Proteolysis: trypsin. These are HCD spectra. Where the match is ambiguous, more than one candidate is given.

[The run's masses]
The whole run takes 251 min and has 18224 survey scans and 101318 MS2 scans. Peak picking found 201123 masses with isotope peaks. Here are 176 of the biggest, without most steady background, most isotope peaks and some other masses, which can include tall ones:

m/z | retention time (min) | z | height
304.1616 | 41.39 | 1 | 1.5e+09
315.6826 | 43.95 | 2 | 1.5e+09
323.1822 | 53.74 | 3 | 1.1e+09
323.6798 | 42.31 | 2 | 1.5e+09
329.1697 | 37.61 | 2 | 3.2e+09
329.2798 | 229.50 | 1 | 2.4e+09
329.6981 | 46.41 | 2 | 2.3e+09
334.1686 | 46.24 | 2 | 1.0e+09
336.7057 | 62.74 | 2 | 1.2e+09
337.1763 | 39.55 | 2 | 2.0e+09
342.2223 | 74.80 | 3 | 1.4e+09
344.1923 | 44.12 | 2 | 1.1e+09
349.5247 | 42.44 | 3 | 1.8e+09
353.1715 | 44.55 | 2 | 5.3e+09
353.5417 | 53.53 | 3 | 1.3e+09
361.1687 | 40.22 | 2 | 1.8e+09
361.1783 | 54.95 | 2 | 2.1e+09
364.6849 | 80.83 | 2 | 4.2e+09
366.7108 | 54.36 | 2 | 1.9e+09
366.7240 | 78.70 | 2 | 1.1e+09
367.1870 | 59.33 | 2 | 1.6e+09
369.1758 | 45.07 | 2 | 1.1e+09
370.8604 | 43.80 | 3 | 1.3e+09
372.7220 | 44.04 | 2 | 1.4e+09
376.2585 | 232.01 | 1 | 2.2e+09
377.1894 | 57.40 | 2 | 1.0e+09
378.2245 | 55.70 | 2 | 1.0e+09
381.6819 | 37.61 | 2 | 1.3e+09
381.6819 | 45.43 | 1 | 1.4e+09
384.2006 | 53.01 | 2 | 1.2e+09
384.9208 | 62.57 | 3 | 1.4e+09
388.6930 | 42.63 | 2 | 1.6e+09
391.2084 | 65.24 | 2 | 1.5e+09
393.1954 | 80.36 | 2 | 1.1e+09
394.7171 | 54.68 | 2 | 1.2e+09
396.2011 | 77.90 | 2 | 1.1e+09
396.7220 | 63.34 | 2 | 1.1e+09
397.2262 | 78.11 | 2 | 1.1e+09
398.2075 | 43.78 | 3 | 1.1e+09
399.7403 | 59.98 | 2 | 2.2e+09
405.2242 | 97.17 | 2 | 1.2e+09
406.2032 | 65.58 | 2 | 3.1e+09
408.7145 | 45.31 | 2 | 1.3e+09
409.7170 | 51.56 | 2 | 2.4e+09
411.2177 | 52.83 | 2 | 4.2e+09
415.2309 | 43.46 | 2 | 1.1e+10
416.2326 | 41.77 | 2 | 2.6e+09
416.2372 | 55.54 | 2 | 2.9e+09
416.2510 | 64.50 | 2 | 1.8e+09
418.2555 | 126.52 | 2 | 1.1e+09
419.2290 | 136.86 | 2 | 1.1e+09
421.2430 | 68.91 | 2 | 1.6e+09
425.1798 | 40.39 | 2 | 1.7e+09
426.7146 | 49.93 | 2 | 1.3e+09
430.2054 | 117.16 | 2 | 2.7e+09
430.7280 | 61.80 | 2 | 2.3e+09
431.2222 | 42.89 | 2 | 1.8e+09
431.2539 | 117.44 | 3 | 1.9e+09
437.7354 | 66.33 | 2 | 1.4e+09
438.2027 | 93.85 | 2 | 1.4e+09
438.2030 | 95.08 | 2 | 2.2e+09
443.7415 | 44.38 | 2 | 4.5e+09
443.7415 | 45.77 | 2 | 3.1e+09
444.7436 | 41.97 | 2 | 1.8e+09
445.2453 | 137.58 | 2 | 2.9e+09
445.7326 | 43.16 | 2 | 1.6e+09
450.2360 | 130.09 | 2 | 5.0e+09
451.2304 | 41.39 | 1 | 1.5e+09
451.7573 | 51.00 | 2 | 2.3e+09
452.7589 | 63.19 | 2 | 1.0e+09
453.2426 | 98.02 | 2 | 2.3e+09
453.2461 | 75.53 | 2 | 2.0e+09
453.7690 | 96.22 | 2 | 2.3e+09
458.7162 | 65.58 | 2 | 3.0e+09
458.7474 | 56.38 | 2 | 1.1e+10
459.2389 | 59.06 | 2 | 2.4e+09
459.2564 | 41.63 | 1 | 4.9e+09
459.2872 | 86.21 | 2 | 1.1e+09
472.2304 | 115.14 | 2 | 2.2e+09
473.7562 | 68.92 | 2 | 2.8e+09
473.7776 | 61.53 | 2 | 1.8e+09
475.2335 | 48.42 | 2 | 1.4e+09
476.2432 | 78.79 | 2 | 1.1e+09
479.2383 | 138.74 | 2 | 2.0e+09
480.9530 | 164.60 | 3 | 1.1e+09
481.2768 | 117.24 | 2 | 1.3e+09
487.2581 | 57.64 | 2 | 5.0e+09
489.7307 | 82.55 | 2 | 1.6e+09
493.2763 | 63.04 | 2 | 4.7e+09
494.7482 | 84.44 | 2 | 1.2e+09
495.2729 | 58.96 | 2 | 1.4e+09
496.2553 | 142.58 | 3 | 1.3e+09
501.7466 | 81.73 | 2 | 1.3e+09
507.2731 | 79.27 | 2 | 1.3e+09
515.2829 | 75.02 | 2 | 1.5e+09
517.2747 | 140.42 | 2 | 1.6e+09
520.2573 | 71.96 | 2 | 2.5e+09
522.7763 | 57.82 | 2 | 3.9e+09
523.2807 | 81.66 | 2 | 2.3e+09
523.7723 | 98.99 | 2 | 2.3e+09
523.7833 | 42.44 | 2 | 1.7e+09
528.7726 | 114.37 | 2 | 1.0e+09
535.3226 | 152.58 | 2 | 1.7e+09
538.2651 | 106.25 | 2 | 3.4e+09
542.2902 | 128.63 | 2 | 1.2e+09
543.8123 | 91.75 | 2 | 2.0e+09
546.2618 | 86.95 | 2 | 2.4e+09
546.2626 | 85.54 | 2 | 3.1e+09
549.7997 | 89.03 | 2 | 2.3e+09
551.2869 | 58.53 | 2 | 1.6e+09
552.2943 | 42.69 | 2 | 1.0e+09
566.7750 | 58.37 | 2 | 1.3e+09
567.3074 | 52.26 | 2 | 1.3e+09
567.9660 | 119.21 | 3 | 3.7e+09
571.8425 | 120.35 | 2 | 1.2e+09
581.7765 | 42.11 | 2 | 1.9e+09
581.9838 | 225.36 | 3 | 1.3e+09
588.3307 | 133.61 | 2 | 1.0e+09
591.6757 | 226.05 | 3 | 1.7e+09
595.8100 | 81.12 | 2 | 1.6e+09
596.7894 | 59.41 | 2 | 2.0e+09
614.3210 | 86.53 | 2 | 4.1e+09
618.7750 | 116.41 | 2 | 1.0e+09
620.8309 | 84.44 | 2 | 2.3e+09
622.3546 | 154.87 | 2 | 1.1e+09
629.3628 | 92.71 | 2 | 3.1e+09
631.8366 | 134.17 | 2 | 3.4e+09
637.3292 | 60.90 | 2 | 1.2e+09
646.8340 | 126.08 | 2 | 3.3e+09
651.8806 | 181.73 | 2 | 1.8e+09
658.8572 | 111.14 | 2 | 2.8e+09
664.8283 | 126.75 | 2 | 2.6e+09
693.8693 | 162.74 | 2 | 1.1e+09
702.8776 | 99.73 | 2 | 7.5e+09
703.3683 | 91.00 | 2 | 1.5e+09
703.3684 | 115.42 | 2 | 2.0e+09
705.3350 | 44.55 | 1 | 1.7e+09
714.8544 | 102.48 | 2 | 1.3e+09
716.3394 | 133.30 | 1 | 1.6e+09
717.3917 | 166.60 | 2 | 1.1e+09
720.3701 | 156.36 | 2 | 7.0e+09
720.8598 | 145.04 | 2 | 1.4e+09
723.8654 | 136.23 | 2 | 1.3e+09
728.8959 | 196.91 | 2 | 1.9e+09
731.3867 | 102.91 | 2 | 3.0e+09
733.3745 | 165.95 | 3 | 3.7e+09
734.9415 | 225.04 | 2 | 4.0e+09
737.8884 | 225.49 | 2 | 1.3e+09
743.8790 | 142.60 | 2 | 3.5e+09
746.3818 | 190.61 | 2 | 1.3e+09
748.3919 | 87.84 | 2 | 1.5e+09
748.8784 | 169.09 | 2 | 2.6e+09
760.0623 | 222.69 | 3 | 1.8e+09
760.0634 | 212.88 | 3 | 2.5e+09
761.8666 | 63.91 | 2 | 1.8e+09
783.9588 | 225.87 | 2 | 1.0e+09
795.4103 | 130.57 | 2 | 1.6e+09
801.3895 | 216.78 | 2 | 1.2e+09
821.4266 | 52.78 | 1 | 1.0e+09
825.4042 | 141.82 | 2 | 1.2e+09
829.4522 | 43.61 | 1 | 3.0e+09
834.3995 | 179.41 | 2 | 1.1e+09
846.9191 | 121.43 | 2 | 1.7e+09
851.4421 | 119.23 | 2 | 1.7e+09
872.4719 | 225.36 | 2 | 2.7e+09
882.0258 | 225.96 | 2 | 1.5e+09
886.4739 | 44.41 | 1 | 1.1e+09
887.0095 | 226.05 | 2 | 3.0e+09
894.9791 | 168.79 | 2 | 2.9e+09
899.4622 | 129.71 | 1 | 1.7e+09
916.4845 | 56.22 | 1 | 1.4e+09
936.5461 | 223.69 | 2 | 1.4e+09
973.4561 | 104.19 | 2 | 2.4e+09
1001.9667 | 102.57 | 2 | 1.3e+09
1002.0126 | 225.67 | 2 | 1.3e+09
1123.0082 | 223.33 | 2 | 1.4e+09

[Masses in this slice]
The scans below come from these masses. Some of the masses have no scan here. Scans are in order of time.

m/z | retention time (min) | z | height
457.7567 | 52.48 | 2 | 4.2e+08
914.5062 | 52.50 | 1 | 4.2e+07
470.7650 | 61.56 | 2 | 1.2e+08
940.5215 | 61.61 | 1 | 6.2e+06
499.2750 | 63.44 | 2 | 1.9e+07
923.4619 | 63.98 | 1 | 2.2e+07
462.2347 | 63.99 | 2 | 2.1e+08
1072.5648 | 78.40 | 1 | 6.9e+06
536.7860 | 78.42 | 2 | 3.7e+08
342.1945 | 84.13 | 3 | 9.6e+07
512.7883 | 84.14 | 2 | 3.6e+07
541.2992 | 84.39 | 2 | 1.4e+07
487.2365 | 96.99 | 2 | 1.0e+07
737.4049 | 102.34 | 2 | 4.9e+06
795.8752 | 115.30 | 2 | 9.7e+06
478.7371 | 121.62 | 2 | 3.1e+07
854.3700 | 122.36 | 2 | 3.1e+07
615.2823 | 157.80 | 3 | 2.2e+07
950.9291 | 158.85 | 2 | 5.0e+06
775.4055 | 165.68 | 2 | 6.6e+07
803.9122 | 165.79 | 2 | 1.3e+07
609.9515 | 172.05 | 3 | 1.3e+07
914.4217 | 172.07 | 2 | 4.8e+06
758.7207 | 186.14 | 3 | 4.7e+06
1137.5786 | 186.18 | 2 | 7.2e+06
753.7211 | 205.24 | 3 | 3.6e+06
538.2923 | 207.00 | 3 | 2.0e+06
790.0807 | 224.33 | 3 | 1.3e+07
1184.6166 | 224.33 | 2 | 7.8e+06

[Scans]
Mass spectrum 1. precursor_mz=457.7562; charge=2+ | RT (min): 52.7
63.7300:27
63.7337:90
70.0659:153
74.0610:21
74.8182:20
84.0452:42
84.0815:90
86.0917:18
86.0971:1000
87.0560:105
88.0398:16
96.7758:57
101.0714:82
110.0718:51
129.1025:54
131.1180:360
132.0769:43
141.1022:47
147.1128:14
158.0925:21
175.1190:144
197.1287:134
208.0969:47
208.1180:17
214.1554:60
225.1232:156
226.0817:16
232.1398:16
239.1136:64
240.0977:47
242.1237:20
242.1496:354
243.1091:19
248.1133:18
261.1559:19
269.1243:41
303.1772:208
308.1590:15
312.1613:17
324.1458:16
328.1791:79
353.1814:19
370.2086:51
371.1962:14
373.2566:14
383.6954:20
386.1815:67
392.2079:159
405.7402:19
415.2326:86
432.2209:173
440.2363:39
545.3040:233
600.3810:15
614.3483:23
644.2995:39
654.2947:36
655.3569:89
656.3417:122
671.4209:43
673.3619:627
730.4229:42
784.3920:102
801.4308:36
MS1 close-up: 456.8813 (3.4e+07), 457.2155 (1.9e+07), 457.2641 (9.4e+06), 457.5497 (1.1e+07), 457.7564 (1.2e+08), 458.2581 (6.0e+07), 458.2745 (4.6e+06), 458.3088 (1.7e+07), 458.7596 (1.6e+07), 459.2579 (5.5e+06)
Annotated peaks: y1 175.12; y2 303.18; y3 432.22; y4 545.30; y5 673.36; b2 242.15; b3 370.21; y1-17 158.09; y5-18 655.36; y5-17 656.34; y5-18^2 328.18; y6-17 784.39; y6-18^2 392.21; b2-17 225.12; b3-17 353.18; a2 214.16; Imm-E-18 84.05; Imm-L/I 86.10; Imm-Q 101.07
Best candidate: IQQLEQR (prob. 95%)

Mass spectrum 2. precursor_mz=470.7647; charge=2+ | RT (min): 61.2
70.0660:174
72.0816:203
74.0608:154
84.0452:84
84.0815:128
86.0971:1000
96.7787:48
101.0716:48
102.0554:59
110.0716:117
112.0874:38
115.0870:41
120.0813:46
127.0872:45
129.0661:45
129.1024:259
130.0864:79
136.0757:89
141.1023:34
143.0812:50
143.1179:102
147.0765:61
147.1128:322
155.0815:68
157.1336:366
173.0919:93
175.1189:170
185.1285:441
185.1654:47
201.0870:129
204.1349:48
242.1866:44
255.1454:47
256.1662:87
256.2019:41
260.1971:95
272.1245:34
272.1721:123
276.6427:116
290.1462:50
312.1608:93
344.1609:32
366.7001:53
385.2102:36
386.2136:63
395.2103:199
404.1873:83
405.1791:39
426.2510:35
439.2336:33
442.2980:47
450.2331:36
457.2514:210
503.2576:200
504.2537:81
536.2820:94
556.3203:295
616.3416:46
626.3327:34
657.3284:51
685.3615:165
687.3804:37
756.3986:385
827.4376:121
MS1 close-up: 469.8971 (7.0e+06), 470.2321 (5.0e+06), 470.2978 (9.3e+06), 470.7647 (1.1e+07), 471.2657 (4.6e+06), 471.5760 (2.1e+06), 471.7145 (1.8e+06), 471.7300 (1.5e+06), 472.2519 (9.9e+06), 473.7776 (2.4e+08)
Annotated peaks: y1 175.12; y2 272.17; y3 386.21; y4 457.25; y5 556.32; y6 685.36; y7 756.40; y8 827.44; b2 185.13; b3 256.17; b4 385.21; y2-17 255.15; a2 157.13; internal-AA-28 115.09; internal-AA 143.08; internal-AE-28 173.09; internal-AE 201.09; internal-AAE 272.12; Imm-P 70.07; Imm-V 72.08; Imm-E-18 84.05; Imm-L/I 86.10; Imm-E 102.06; Imm-R-17 112.09
Best candidate: LAAEVANPR (prob. 99%)

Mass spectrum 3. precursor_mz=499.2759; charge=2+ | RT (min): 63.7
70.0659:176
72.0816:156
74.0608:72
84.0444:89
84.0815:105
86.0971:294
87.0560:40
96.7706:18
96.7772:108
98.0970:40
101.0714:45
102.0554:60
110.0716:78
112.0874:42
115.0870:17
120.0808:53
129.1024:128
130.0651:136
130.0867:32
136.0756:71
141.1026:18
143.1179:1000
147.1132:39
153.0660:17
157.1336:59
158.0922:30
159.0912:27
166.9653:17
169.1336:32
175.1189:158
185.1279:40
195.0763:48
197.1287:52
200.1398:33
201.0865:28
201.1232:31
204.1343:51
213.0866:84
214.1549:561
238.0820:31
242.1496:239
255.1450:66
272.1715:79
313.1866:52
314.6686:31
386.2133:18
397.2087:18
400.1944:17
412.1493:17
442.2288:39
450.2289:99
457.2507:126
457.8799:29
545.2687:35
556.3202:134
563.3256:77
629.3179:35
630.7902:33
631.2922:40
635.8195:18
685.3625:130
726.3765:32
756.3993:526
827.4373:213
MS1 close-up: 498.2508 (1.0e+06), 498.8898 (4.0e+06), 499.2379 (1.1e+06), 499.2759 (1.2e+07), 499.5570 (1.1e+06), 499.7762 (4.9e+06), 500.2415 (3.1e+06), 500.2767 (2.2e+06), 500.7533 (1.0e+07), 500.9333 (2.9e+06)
Compared with scan 2, this peptide measures about 57.02 Da heavier. The peaks in common include scan 2's y1, y2, y3, y4, y5, y6, y7 and y8. Shifted by that mass: that scan's b2 to 242.15, b3 to 313.19, b4 to 442.23.
Annotated peaks: y1 175.12; y2 272.17; y3 386.21; y4 457.25; y5 556.32; y6 685.36; y7 756.40; y8 827.44; b2 242.15; b3 313.19; b4 442.23; b7 726.38; y1-17 158.09; y2-17 255.15; a1 143.12; a2 214.15; internal-AE 201.09; Imm-P 70.07; Imm-V 72.08; Imm-E-18 84.04; Imm-L/I 86.10; Imm-N 87.06; Imm-E 102.06; Imm-R-17 112.09
Best candidate: [Carbamidomethyl]-LAAEVANPR (prob. 85%) / anything else (prob. 15%)

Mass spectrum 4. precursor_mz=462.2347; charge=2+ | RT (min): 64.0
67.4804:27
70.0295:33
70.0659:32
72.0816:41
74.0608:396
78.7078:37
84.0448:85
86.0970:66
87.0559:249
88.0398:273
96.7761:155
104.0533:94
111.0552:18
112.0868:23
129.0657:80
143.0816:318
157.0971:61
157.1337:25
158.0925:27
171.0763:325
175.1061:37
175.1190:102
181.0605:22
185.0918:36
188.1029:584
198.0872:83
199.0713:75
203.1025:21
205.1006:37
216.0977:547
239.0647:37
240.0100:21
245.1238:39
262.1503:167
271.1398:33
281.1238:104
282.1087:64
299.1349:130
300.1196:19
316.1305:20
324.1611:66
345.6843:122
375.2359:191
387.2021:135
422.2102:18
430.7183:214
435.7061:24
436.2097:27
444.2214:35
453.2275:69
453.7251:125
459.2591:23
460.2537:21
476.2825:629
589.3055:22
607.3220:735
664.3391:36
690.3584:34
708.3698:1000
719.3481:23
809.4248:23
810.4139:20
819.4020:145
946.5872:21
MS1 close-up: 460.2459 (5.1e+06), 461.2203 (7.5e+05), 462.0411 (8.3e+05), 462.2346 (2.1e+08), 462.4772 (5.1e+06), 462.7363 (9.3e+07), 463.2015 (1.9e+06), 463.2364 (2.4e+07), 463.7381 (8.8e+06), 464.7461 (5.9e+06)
Annotated peaks: y1 175.12; y2 262.15; y3 375.24; y4 476.28; y5 607.32; y6 708.37; y7 809.42; b2 216.10; y1-17 158.09; y2-17 245.12; y4-17 459.26; y6-18 690.36; y6-18^2 345.68; b2-18 198.09; b2-17 199.07; b3-18 299.13; b3-17 300.12; a1 87.06; a2 188.10; prec-18^2 453.23; prec-17^2 453.73; internal-TT-28 175.11; internal-TT-18 185.09; internal-TT 203.10; Imm-T 74.06; Imm-L/I 86.10; Imm-M 104.05; Imm-R-17 112.09
Best candidate: NTTMTLSR (prob. 99%)

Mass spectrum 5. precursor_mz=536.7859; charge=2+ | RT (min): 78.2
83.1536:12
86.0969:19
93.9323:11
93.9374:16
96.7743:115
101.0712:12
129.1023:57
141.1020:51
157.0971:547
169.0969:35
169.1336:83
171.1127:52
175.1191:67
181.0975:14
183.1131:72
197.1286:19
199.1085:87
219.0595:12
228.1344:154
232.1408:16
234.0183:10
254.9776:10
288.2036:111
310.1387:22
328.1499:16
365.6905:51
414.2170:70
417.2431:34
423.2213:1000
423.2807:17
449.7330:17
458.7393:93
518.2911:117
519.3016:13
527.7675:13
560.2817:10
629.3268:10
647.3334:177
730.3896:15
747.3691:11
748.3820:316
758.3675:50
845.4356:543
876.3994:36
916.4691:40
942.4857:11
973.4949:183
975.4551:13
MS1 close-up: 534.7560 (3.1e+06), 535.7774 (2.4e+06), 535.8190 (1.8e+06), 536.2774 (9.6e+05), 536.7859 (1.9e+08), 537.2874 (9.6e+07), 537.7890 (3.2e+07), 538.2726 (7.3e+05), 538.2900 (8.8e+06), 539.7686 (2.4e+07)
Annotated peaks: y1 175.12; y2 288.20; y3 417.24; y4 518.29; y5 647.33; y6 748.38; y7 845.44; y7^2 423.22; y8 916.47; y8^2 458.74; y9 973.49; b2 157.10; b3 228.13; y5-18 629.33; y6-18^2 365.69; y7-18^2 414.22; y8-18^2 449.73; a2 129.10; internal-AP-28 141.10; internal-AP 169.10; internal-PT-28 171.11; internal-PT-18 181.10; internal-PT 199.11; internal-PTE-18 310.14; internal-PTE 328.15; Imm-L/I 86.10
Best candidate: VGAPTETELR (prob. 99%)

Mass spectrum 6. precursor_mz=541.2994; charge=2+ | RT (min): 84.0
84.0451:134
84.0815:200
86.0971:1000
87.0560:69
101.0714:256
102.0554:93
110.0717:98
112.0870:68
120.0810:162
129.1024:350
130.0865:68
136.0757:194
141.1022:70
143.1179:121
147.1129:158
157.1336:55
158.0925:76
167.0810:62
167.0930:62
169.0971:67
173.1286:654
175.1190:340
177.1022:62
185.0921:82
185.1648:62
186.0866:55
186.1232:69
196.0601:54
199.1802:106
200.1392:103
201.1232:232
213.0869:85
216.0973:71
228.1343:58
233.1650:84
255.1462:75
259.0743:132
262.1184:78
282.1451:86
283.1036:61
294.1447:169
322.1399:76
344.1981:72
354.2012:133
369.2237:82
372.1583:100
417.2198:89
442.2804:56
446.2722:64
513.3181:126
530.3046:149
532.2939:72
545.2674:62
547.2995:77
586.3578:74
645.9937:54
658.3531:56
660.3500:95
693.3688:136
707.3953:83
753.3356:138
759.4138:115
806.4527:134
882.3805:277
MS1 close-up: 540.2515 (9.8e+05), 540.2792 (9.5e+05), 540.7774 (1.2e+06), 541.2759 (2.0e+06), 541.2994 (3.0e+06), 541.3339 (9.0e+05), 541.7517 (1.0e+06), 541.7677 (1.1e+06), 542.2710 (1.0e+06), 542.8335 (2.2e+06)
Annotated peaks: y1 175.12; y4 442.28; y5 513.32; y6 707.40; y6^2 354.20; b3 262.12; y1-17 158.09; a2 177.10; prec-18^2 532.29; Imm-L/I 86.10; Imm-H 110.07; Imm-R-17 112.09; Imm-F 120.08
Best candidate: GFGIH[Carbamidomethyl]AAPVR (prob. 75%) / anything else (prob. 25%)

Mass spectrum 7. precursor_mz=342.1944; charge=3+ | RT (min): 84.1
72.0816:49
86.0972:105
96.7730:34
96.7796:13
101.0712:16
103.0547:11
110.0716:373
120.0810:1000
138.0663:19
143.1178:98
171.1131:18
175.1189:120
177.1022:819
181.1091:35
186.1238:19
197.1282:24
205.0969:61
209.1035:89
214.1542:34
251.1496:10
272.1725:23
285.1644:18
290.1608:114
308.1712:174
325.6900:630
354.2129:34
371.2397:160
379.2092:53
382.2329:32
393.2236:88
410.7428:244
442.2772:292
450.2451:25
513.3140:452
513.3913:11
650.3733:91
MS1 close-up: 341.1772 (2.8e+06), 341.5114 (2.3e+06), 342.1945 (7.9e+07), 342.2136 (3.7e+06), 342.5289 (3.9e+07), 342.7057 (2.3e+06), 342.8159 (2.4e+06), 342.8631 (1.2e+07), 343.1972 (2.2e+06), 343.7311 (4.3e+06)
Annotated peaks: y1 175.12; y3 371.24; y3^2 186.12; y4 442.28; y5 513.31; y6 650.37; y6^2 325.69; y7^2 382.23; y8^2 410.74; b2 205.10; y3-17 354.21; a2 177.10; internal-GI-28 143.12; internal-GI 171.11; internal-HA-28 181.11; internal-PV 197.13; internal-HA 209.10; internal-IH 251.15; internal-GIH 308.17; internal-GIHA 379.21; internal-IHAA 393.22; Imm-V 72.08; Imm-L/I 86.10; Imm-H 110.07; Imm-F 120.08
Best candidate: GFGIHAAPVR (prob. 99%)

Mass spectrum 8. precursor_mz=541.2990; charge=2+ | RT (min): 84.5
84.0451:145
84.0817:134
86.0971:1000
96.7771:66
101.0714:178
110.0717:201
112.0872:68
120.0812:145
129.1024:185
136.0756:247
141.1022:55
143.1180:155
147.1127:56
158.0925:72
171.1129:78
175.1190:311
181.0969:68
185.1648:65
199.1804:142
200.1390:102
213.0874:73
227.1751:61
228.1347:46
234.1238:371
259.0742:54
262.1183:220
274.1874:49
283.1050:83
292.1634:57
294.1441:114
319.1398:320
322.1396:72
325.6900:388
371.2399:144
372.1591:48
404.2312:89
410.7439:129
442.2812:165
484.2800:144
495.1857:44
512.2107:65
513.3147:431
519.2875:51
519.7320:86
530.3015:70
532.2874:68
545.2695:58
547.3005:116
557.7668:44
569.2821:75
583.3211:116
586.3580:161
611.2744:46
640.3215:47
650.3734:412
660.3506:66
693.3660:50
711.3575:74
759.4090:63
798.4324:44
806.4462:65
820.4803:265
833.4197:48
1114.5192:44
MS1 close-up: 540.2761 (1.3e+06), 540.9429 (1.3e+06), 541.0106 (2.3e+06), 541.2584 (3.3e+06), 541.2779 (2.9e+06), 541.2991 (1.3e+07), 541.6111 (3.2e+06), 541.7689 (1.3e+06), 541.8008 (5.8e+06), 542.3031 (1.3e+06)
Relative to scan 7, the neutral mass is about 57.02 Da heavier. The peaks in common include that scan's y1, y3, y4, y5, y6, y6^2 and y8^2. Moved by the same mass: that scan's b2 to 262.12.
Annotated peaks: y1 175.12; y2 274.19; y3 371.24; y4 442.28; y5 513.31; y6 650.37; y6^2 325.69; y8 820.48; y8^2 410.74; y9^2 484.28; b2 262.12; b3 319.14; b5 569.28; b6 640.32; b7 711.36; y1-17 158.09; a2 234.12; internal-GI-28 143.12; internal-GI 171.11; Imm-L/I 86.10; Imm-H 110.07; Imm-R-17 112.09; Imm-F 120.08
Best candidate: [Carbamidomethyl]-GFGIHAAPVR (prob. 85%) / anything else (prob. 15%)

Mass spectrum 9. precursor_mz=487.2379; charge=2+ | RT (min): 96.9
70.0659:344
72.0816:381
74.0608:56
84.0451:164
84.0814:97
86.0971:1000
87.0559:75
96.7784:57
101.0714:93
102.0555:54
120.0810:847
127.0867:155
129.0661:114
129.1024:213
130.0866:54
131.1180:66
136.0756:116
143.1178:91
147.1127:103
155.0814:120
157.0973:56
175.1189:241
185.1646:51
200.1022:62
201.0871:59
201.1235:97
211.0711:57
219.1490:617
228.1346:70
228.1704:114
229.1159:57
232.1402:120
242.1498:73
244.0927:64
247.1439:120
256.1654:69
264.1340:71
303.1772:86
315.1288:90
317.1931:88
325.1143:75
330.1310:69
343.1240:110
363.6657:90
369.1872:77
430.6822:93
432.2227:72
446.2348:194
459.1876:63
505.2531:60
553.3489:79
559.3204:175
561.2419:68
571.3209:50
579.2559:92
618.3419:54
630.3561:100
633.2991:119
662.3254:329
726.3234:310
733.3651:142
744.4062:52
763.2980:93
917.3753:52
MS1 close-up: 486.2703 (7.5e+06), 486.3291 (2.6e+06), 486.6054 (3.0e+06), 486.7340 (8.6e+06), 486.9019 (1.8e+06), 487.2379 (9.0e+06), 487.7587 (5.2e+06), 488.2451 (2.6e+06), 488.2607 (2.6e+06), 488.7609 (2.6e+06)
Annotated peaks: y1 175.12; y2 303.18; y3 432.22; y4 579.26; y5 726.32; y5^2 363.67; b2 247.14; y4-18 561.24; y5-64 662.33; a2 219.15; Imm-V 72.08; Imm-E-18 84.05; Imm-Q 101.07; Imm-E 102.06; Imm-F 120.08
Best candidate: FVFM[Oxidation]EQR with an M+1 precursor (prob. 80%) / anything else (prob. 20%)

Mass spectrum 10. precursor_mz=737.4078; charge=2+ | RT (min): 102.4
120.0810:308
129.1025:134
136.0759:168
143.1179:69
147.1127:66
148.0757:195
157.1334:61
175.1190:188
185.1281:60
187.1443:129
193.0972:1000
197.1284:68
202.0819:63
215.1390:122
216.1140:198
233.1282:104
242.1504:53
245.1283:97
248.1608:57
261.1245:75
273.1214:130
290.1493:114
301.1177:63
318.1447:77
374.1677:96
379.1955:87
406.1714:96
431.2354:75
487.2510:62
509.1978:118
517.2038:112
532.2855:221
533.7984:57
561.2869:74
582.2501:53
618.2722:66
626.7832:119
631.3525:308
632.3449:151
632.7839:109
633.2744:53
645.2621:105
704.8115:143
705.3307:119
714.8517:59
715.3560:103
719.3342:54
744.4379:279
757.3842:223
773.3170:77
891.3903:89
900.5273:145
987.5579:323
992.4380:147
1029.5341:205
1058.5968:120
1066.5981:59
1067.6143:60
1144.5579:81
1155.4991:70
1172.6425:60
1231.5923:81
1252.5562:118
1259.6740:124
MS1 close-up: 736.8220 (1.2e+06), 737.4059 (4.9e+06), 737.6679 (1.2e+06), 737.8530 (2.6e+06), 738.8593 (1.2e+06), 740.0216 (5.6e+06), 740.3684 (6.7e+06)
Annotated peaks: y1 175.12; y4 431.24; y5 532.29; y6 631.35; y7 744.44; y8 900.53; y9 987.56; y10 1058.60; y11 1172.64; y12 1259.67; b2 215.14; b5 487.25; b2-18 197.13; a2 187.14; internal-SNA 273.12; internal-TSNA 374.17
Best candidate: ITSNASK[Formyl]IVTNAAR (prob. 90%)

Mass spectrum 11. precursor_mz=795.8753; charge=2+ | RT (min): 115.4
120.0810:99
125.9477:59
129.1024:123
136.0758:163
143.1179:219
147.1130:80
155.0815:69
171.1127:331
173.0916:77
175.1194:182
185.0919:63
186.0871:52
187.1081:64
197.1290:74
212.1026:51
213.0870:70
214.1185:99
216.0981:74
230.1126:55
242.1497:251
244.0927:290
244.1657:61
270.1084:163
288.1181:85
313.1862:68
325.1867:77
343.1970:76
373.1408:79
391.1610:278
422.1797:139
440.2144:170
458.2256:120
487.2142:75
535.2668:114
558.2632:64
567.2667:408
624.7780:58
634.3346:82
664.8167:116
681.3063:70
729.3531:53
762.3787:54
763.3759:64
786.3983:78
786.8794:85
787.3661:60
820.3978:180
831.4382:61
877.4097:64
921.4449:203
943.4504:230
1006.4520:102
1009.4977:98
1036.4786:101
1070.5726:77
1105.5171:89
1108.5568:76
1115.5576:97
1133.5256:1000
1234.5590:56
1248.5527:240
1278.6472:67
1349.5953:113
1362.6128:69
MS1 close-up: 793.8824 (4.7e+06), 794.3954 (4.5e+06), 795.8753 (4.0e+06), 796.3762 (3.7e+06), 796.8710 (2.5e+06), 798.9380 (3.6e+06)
Annotated peaks: y1 175.12; y3 422.18; y4 535.27; y5 634.33; y6 763.38; y7 820.40; y8 921.44; y9 1036.48; y10 1133.53; y10^2 567.27; y11 1248.55; y11^2 624.78; y12 1349.60; b2 171.11; b3 242.15; b4 343.20; b5 458.23; y10-18^2 558.26; b4-18 325.19; b5-18 440.21; a2 143.12; prec-17^2 787.37; internal-AT-18 155.08; internal-AT 173.09; internal-DP-28 185.09; internal-DP 213.09; internal-ATD-18 270.11; internal-ATD 288.12
Best candidate: GLATDPDTGEVISC[Carbamidomethyl]R (prob. 99%)

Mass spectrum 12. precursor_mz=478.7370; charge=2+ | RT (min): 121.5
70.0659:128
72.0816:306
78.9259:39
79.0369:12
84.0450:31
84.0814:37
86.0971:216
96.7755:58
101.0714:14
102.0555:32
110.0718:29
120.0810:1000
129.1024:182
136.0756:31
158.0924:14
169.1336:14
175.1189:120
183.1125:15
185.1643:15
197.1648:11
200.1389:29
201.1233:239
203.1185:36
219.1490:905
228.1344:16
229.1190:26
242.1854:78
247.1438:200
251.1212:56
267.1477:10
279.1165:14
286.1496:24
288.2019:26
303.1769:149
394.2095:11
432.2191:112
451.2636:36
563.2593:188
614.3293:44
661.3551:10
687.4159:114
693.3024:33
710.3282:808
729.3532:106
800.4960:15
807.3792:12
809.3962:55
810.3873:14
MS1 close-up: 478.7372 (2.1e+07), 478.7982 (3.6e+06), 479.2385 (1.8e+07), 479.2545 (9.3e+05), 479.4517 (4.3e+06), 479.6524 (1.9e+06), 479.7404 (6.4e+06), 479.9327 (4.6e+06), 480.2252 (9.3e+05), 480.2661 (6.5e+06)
Annotated peaks: y1 175.12; y2 303.18; y3 432.22; y4 563.26; y5 710.33; y6 809.40; b2 247.14; b3 394.21; y1-17 158.09; y2-17 286.15; y5-17 693.30; a2 219.15; internal-FM-28 251.12; internal-FM 279.12; Imm-V 72.08; Imm-E-18 84.05; Imm-Q 101.07; Imm-E 102.06; Imm-F 120.08
Best candidate: FVFMEQR (prob. 99%)

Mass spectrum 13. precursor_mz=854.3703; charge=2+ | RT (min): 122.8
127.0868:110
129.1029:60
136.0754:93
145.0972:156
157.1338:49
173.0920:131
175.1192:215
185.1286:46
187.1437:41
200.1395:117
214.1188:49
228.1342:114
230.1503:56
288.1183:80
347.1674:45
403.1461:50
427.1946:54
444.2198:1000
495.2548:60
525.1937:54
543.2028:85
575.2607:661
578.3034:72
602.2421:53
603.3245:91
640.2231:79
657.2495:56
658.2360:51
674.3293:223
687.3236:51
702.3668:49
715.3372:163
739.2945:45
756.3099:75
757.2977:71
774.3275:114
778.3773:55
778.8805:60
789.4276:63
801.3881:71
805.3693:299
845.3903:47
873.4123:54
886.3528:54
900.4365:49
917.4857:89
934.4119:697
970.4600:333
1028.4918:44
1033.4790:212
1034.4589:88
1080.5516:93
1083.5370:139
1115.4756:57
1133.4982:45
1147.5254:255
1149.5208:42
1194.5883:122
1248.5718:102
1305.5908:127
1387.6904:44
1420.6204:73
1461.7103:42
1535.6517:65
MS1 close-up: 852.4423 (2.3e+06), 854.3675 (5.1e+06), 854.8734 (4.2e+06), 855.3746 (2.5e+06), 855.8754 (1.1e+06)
Annotated peaks: y1 175.12; y3 347.17; y4 444.22; y5 575.26; y6 674.33; y7 805.37; y8 934.41; y9 1033.48; y10 1147.53; y11 1248.57; y12 1305.59; y13 1420.62; y14 1535.65; b2 173.09; b3 288.12; b4 403.15; b8 774.33; y4-17 427.19; b6-18 543.20; b7-18 657.25; b7-17 658.24; b8-18 756.31; b8-17 757.30; b11-18 1115.48; a2 145.10; internal-NV 214.12
Best candidate: TADDGTNVEMVMPGDR (prob. 99%)

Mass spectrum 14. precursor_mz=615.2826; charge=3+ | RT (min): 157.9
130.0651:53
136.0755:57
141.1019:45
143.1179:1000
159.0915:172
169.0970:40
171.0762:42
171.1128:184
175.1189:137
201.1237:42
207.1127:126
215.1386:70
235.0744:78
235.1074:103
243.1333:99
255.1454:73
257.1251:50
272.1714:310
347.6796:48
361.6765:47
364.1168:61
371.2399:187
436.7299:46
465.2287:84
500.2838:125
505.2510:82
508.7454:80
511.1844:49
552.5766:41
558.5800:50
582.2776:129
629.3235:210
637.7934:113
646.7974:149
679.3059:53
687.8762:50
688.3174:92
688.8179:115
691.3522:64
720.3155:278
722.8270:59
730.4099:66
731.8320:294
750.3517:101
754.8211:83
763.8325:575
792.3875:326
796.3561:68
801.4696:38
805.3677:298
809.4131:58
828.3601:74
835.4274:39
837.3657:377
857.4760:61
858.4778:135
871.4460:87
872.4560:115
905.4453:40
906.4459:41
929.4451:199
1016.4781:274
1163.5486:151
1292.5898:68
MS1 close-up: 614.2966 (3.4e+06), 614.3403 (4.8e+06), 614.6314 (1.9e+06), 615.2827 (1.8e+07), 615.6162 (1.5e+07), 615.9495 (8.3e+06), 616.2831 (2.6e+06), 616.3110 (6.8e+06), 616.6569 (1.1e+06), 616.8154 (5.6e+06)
Annotated peaks: y1 175.12; y2 272.17; y3 371.24; y4 500.28; y5 629.32; y6 792.39; y7 929.45; y7^2 465.23; y8 1016.48; y8^2 508.75; y9 1163.55; y9^2 582.28; y10 1292.59; y10^2 646.80; y11^2 720.32; y12^2 763.83; y13^2 837.37; y13^3 558.58; b2 171.11; b7 828.36; y2-17 255.15; y10-18^2 637.79; y11-64^2 688.32; y12-64^2 731.83; y12-18^2 754.82; y13-64^2 805.37; a2 143.12; internal-FS-28 207.11; internal-SM[Oxidation] 235.07; internal-FS 235.11; internal-SM[Oxidation]E 364.12; internal-FSM[Oxidation]E 511.18; Imm-Y 136.08; y11-64^2 isotope 688.82
Best candidate: GIFSM[Oxidation]EFSHYEEVPR (prob. 99%)

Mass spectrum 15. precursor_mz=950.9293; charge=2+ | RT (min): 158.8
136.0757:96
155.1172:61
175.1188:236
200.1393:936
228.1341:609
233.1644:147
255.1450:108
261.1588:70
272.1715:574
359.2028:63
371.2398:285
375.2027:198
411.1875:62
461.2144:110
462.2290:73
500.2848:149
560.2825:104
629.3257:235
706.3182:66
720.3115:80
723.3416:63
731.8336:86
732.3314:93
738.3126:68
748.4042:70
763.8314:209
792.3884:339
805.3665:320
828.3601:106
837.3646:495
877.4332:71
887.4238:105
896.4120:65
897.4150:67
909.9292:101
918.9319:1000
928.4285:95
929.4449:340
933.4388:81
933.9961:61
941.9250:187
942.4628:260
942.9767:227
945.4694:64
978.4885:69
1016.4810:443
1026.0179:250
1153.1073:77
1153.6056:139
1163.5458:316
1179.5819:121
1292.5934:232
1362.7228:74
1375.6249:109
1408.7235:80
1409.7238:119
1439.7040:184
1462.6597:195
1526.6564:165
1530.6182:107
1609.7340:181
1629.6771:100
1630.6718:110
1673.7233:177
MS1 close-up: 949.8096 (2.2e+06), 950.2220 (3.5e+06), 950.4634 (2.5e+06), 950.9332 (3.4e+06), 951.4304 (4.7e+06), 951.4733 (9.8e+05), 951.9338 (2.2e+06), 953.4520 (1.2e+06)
Compared with scan 14, this peptide measures about 57.02 Da heavier. The peaks in common include that scan's y6, y7, y8, y9, y10, y11^2, y12^2 and y13^2. Shifted by that mass: that scan's b2 to 228.13.
Annotated peaks: y1 175.12; y2 272.17; y3 371.24; y4 500.28; y5 629.33; y6 792.39; y7 929.44; y8 1016.48; y9 1163.55; y10 1292.59; y11^2 720.31; y12 1526.66; y12^2 763.83; y13 1673.72; y13^2 837.36; b2 228.13; b3 375.20; b6 738.31; b12 1530.62; b13 1629.68; y2-17 255.15; y11-64 1375.62; y12-64 1462.66; y12-64^2 731.83; y13-64 1609.73; y13-64^2 805.37; y13-18^2 828.36; a2 200.14; prec-64^2 918.93; prec-18^2 941.93; internal-IF-28 233.16; internal-IF 261.16; Imm-Y 136.08; y12-64^2 isotope 732.33; b13 isotope 1630.67
Best candidate: [Carbamidomethyl]-GIFSM[Oxidation]EFSHYEEVPR (prob. 70%) / anything else (prob. 30%)

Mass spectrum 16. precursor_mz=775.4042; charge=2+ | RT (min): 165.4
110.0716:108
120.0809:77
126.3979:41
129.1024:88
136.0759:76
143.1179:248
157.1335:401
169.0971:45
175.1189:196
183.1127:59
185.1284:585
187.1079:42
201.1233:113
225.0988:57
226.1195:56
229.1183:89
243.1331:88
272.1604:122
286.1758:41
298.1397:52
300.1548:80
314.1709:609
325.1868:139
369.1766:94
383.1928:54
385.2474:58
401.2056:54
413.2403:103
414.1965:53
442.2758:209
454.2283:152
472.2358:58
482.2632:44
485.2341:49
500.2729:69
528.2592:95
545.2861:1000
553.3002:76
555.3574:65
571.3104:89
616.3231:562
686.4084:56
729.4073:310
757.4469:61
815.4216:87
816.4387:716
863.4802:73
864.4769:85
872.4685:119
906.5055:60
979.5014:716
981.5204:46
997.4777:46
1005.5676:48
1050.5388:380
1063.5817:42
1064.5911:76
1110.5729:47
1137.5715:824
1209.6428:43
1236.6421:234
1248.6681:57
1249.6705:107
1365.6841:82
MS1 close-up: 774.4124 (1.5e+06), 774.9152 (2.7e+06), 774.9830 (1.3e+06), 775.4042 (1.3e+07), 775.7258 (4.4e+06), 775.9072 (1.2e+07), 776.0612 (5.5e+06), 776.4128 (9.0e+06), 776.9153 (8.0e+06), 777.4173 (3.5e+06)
Annotated peaks: y1 175.12; y4 545.29; y5 616.32; y6 729.41; y7 816.44; y8 979.50; y9 1050.54; y10 1137.57; y11 1236.64; y12 1365.68; b2 185.13; b3 314.17; b4 413.24; b5 500.27; b6 571.31; y4-17 528.26; b5-18 482.26; b6-18 553.30; a2 157.13; a3 286.18; a4 385.25; internal-AP 169.10; internal-SL-18 183.11; internal-VS 187.11; internal-SL 201.12; internal-EV 229.12; internal-LE 243.13; internal-SLA 272.16; Imm-Y 136.08
Best candidate: ALEVSAYSLAPLC[Carbamidomethyl]R (prob. 99%)

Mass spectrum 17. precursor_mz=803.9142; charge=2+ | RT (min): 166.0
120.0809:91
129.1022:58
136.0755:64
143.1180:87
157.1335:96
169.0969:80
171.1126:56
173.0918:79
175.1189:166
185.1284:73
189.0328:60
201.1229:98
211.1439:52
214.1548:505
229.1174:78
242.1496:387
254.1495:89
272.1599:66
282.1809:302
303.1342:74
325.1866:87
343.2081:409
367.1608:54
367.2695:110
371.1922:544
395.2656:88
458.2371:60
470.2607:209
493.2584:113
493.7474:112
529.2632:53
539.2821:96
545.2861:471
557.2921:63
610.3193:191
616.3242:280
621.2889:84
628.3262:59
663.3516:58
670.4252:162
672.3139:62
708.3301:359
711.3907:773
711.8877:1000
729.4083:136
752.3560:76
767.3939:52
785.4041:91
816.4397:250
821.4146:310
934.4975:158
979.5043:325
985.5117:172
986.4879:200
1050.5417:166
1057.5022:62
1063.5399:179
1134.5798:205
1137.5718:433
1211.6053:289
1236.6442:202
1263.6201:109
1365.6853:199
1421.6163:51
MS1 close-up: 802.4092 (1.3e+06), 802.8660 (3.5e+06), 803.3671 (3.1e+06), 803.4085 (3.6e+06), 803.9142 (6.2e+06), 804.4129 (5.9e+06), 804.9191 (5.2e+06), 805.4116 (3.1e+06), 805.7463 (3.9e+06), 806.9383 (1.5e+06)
Relative to scan 16, the neutral mass is about 57.02 Da heavier. The peaks in common include that scan's y5, y6, y7, y8, y9, y10, y11 and y12. Moved by the same mass: that scan's b2 to 242.15, b3 to 371.19, b4 to 470.26, b5 to 557.29, b6 to 628.33.
Annotated peaks: y1 175.12; y4 545.29; y5 616.32; y6 729.41; y7 816.44; y8 979.50; y9 1050.54; y10 1137.57; y11 1236.64; y12 1365.69; b2 242.15; b3 371.19; b4 470.26; b5 557.29; b6 628.33; b5-18 539.28; b6-18 610.32; a2 214.15; internal-LA-28 157.13; internal-AP 169.10; internal-LA 185.13; internal-SL 201.12; internal-PL 211.14; internal-EV 229.12; internal-SLA-18 254.15; internal-SLA 272.16; internal-LAP 282.18; internal-LAPL 395.27; Imm-Y 136.08
Best candidate: [Carbamidomethyl]-ALEVSAYSLAPLC[Carbamidomethyl]R (prob. 70%) / anything else (prob. 30%)

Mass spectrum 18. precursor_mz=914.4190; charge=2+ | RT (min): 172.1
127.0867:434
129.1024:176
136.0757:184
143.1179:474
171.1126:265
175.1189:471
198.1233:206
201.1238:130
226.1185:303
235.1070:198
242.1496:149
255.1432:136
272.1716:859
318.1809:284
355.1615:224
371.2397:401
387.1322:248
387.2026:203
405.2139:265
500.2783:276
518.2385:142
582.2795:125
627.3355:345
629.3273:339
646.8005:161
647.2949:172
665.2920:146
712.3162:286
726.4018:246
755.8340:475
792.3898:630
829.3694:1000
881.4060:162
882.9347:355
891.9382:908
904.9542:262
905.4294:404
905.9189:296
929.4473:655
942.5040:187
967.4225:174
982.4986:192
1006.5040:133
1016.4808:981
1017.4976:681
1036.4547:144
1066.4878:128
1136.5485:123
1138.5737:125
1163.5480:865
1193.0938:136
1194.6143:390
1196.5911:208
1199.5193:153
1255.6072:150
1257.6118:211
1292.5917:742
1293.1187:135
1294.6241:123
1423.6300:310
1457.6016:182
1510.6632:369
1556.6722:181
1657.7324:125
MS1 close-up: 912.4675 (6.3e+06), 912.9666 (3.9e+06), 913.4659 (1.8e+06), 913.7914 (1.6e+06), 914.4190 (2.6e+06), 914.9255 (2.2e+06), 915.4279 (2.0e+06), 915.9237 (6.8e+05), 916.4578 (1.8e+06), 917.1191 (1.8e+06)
Against scan 14, this peptide measures about 16.00 Da lighter. The peaks in common include that scan's y5, y6, y7, y8, y9, y9^2, y10 and y10^2. Moved by the same mass, divided by the ion's charge: scan 14's y11^2 to 712.32, y12^2 to 755.83, y13^2 to 829.37.
Annotated peaks: y1 175.12; y2 272.17; y3 371.24; y4 500.28; y5 629.33; y6 792.39; y7 929.45; y8 1016.48; y9 1163.55; y9^2 582.28; y10 1292.59; y10^2 646.80; y11 1423.63; y11^2 712.32; y12 1510.66; y12^2 755.83; y13 1657.73; y13^2 829.37; b2 171.11; b3 318.18; b4 405.21; b6 665.29; b9 1036.45; b10 1199.52; b12 1457.60; b13 1556.67; y2-17 255.14; b4-18 387.20; b5-18 518.24; a2 143.12; internal-FS 235.11; Imm-Y 136.08
Best candidate: GIFSMEFSHYEEVPR (prob. 99%)

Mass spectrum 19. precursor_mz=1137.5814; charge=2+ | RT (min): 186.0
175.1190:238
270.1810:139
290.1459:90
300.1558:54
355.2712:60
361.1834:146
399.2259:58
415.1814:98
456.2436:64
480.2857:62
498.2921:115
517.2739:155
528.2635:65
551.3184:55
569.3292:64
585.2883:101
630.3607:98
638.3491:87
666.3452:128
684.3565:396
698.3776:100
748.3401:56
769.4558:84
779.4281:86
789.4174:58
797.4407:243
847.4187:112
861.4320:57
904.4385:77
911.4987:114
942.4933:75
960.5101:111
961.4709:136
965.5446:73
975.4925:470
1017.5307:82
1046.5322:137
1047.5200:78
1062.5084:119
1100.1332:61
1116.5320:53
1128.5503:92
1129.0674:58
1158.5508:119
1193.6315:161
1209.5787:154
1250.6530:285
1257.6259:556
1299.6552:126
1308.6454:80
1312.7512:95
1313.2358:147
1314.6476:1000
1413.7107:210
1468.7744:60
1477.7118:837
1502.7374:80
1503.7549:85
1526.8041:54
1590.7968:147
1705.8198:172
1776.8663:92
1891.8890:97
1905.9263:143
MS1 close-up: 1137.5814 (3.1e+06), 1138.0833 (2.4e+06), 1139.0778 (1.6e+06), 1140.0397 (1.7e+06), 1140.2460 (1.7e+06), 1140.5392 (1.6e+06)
Annotated peaks: y1 175.12; y2 290.15; y3 361.18; y5 517.27; y6 630.36; y9 975.49; y10 1046.53; y12 1257.63; y13 1314.65; y14 1477.71; y15 1590.80; y16 1705.82; y17 1776.87; y18 1891.89; b3 270.18; b5 498.29; b6 569.33; b7 684.36; b8 797.44; b9 960.51; b10 1017.53; b13 1299.66; y9-64 911.50; y12-64 1193.63; y13-64 1250.65; y14-64 1413.71; y15-64 1526.80; b5-18 480.29; b6-18 551.32; b7-18 666.35; b8-18 779.43; b9-18 942.49; prec-17^2 1129.07; internal-LDA 300.16; internal-GLLD 399.23; internal-LDAD 415.18
Best candidate: VGLLDADIYGPNAPTM[Oxidation]LGVADR (prob. 99%)

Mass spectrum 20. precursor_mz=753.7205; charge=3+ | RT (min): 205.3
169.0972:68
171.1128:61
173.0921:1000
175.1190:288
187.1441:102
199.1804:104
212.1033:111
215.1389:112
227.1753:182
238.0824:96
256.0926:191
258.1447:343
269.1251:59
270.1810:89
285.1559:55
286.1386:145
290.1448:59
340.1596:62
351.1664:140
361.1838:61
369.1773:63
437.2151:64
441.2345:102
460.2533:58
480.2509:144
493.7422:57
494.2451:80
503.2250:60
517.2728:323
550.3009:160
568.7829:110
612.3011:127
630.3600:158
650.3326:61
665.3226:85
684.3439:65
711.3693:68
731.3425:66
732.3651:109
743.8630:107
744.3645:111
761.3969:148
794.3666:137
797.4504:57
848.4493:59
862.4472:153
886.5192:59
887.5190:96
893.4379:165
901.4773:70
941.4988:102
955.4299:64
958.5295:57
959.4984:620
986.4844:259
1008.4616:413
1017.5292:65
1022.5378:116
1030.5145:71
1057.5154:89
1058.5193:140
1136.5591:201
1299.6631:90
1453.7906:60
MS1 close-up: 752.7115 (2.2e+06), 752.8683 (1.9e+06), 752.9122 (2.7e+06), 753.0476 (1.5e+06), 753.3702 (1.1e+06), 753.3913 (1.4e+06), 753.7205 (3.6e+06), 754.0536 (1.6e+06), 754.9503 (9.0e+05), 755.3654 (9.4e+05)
Annotated peaks: y1 175.12; y2 290.14; y3 361.18; y4 460.25; y5 517.27; y6 630.36; y7 761.40; y8 862.45; y9 959.50; y9^2 480.25; y10 1030.51; b3 270.18; b7 684.34; b8 797.45; b10 1017.53; b13 1299.66; y7-17 744.36; y9-18 941.50; y19-17^2 986.48; internal-GPN 269.13; internal-VAD 286.14; internal-GPNA 340.16
Best candidate: VGLLDADIYGPNAPTMLGVADR with an M+1 precursor (prob. 98%)

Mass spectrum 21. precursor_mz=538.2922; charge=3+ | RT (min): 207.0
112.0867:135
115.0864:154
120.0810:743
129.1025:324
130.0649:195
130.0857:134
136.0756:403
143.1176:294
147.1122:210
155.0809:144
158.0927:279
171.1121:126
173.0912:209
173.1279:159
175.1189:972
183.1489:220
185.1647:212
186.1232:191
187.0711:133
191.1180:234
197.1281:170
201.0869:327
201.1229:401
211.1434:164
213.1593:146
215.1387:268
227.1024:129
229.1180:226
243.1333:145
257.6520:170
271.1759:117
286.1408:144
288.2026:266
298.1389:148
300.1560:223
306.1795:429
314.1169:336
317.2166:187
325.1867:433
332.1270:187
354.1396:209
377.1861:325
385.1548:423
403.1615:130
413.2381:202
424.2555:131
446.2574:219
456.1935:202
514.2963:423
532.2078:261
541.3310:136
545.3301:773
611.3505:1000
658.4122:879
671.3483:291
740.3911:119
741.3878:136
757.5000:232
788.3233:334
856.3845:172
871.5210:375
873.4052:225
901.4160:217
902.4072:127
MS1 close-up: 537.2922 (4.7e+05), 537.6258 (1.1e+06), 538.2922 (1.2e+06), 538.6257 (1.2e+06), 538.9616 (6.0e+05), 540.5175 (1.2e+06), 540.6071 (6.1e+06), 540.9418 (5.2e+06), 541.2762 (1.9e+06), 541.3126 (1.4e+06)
Annotated peaks: y1 147.11; y3 317.22; y4 446.26; y5 545.33; y6 658.41; y8 871.52; y10^2 541.33; b2 201.09; b3 332.13; b4 403.16; b5 532.21; b8 856.38; y1-18 129.10; y1-17 130.09; b3-18 314.12; b4-18 385.15; a2 173.09; internal-AEP 298.14; internal-VEA 300.16; internal-PLN 325.19; internal-IVEA 413.24; internal-PLNV 424.26
Best candidate: EAMAEPLNVIVEAVK (prob. 99%)

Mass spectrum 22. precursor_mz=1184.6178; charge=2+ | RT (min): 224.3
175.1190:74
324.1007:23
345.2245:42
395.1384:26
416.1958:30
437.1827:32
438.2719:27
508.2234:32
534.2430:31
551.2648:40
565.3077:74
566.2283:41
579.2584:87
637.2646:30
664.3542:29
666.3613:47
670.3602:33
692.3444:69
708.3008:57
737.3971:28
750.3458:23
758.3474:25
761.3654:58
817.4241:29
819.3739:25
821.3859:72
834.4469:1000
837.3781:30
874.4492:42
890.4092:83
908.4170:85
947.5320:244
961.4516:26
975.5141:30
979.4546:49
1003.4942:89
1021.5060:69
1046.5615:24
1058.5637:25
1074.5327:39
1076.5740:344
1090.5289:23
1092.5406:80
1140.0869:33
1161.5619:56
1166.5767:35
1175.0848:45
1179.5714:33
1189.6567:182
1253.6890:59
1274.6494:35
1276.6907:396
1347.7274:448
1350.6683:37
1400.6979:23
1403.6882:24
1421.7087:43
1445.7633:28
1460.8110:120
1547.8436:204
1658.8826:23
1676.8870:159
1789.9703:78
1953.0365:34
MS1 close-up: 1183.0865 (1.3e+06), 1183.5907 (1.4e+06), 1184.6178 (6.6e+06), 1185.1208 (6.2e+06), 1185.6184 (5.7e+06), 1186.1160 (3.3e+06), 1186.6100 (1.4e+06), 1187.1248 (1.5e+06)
Annotated peaks: y1 175.12; y3 345.22; y5 565.31; y6 666.36; y7 737.40; y8 834.45; y9 947.53; y10 1076.57; y11 1189.66; b4 416.20; y8-17 817.42; y10-18 1058.56
Best candidate: LAAC[Carbamidomethyl]FLESLATLEIPATGYGIR with an M+2 precursor (prob. 90%)

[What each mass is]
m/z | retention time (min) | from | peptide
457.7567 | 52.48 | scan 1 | IQQLEQR
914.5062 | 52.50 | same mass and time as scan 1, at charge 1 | IQQLEQR
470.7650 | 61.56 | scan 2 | LAAEVANPR
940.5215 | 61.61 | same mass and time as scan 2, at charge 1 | LAAEVANPR
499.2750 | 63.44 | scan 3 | [Carbamidomethyl]-LAAEVANPR
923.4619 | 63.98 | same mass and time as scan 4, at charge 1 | NTTMTLSR
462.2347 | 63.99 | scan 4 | NTTMTLSR
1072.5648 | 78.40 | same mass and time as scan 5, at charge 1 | VGAPTETELR
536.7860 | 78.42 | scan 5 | VGAPTETELR
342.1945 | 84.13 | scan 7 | GFGIHAAPVR
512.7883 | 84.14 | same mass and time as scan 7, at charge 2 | GFGIHAAPVR
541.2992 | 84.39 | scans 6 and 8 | [Carbamidomethyl]-GFGIHAAPVR
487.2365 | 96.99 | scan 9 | FVFM[Oxidation]EQR with an M+1 precursor (uncertain)
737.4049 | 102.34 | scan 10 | ITSNASK[Formyl]IVTNAAR
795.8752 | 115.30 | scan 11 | GLATDPDTGEVISC[Carbamidomethyl]R
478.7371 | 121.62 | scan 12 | FVFMEQR
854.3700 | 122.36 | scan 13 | TADDGTNVEMVMPGDR
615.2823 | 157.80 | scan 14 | GIFSM[Oxidation]EFSHYEEVPR
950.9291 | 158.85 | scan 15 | [Carbamidomethyl]-GIFSM[Oxidation]EFSHYEEVPR (uncertain)
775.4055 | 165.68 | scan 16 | ALEVSAYSLAPLC[Carbamidomethyl]R
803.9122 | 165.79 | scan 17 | [Carbamidomethyl]-ALEVSAYSLAPLC[Carbamidomethyl]R (uncertain)
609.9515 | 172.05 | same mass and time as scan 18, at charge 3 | GIFSMEFSHYEEVPR
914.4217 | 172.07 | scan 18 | GIFSMEFSHYEEVPR
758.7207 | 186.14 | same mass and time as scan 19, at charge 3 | VGLLDADIYGPNAPTM[Oxidation]LGVADR
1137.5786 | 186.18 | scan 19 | VGLLDADIYGPNAPTM[Oxidation]LGVADR
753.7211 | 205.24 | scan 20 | VGLLDADIYGPNAPTMLGVADR with an M+1 precursor
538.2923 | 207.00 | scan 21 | EAMAEPLNVIVEAVK
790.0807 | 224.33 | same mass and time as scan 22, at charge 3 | LAAC[Carbamidomethyl]FLESLATLEIPATGYGIR with an M+2 precursor
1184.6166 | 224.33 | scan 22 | LAAC[Carbamidomethyl]FLESLATLEIPATGYGIR with an M+2 precursor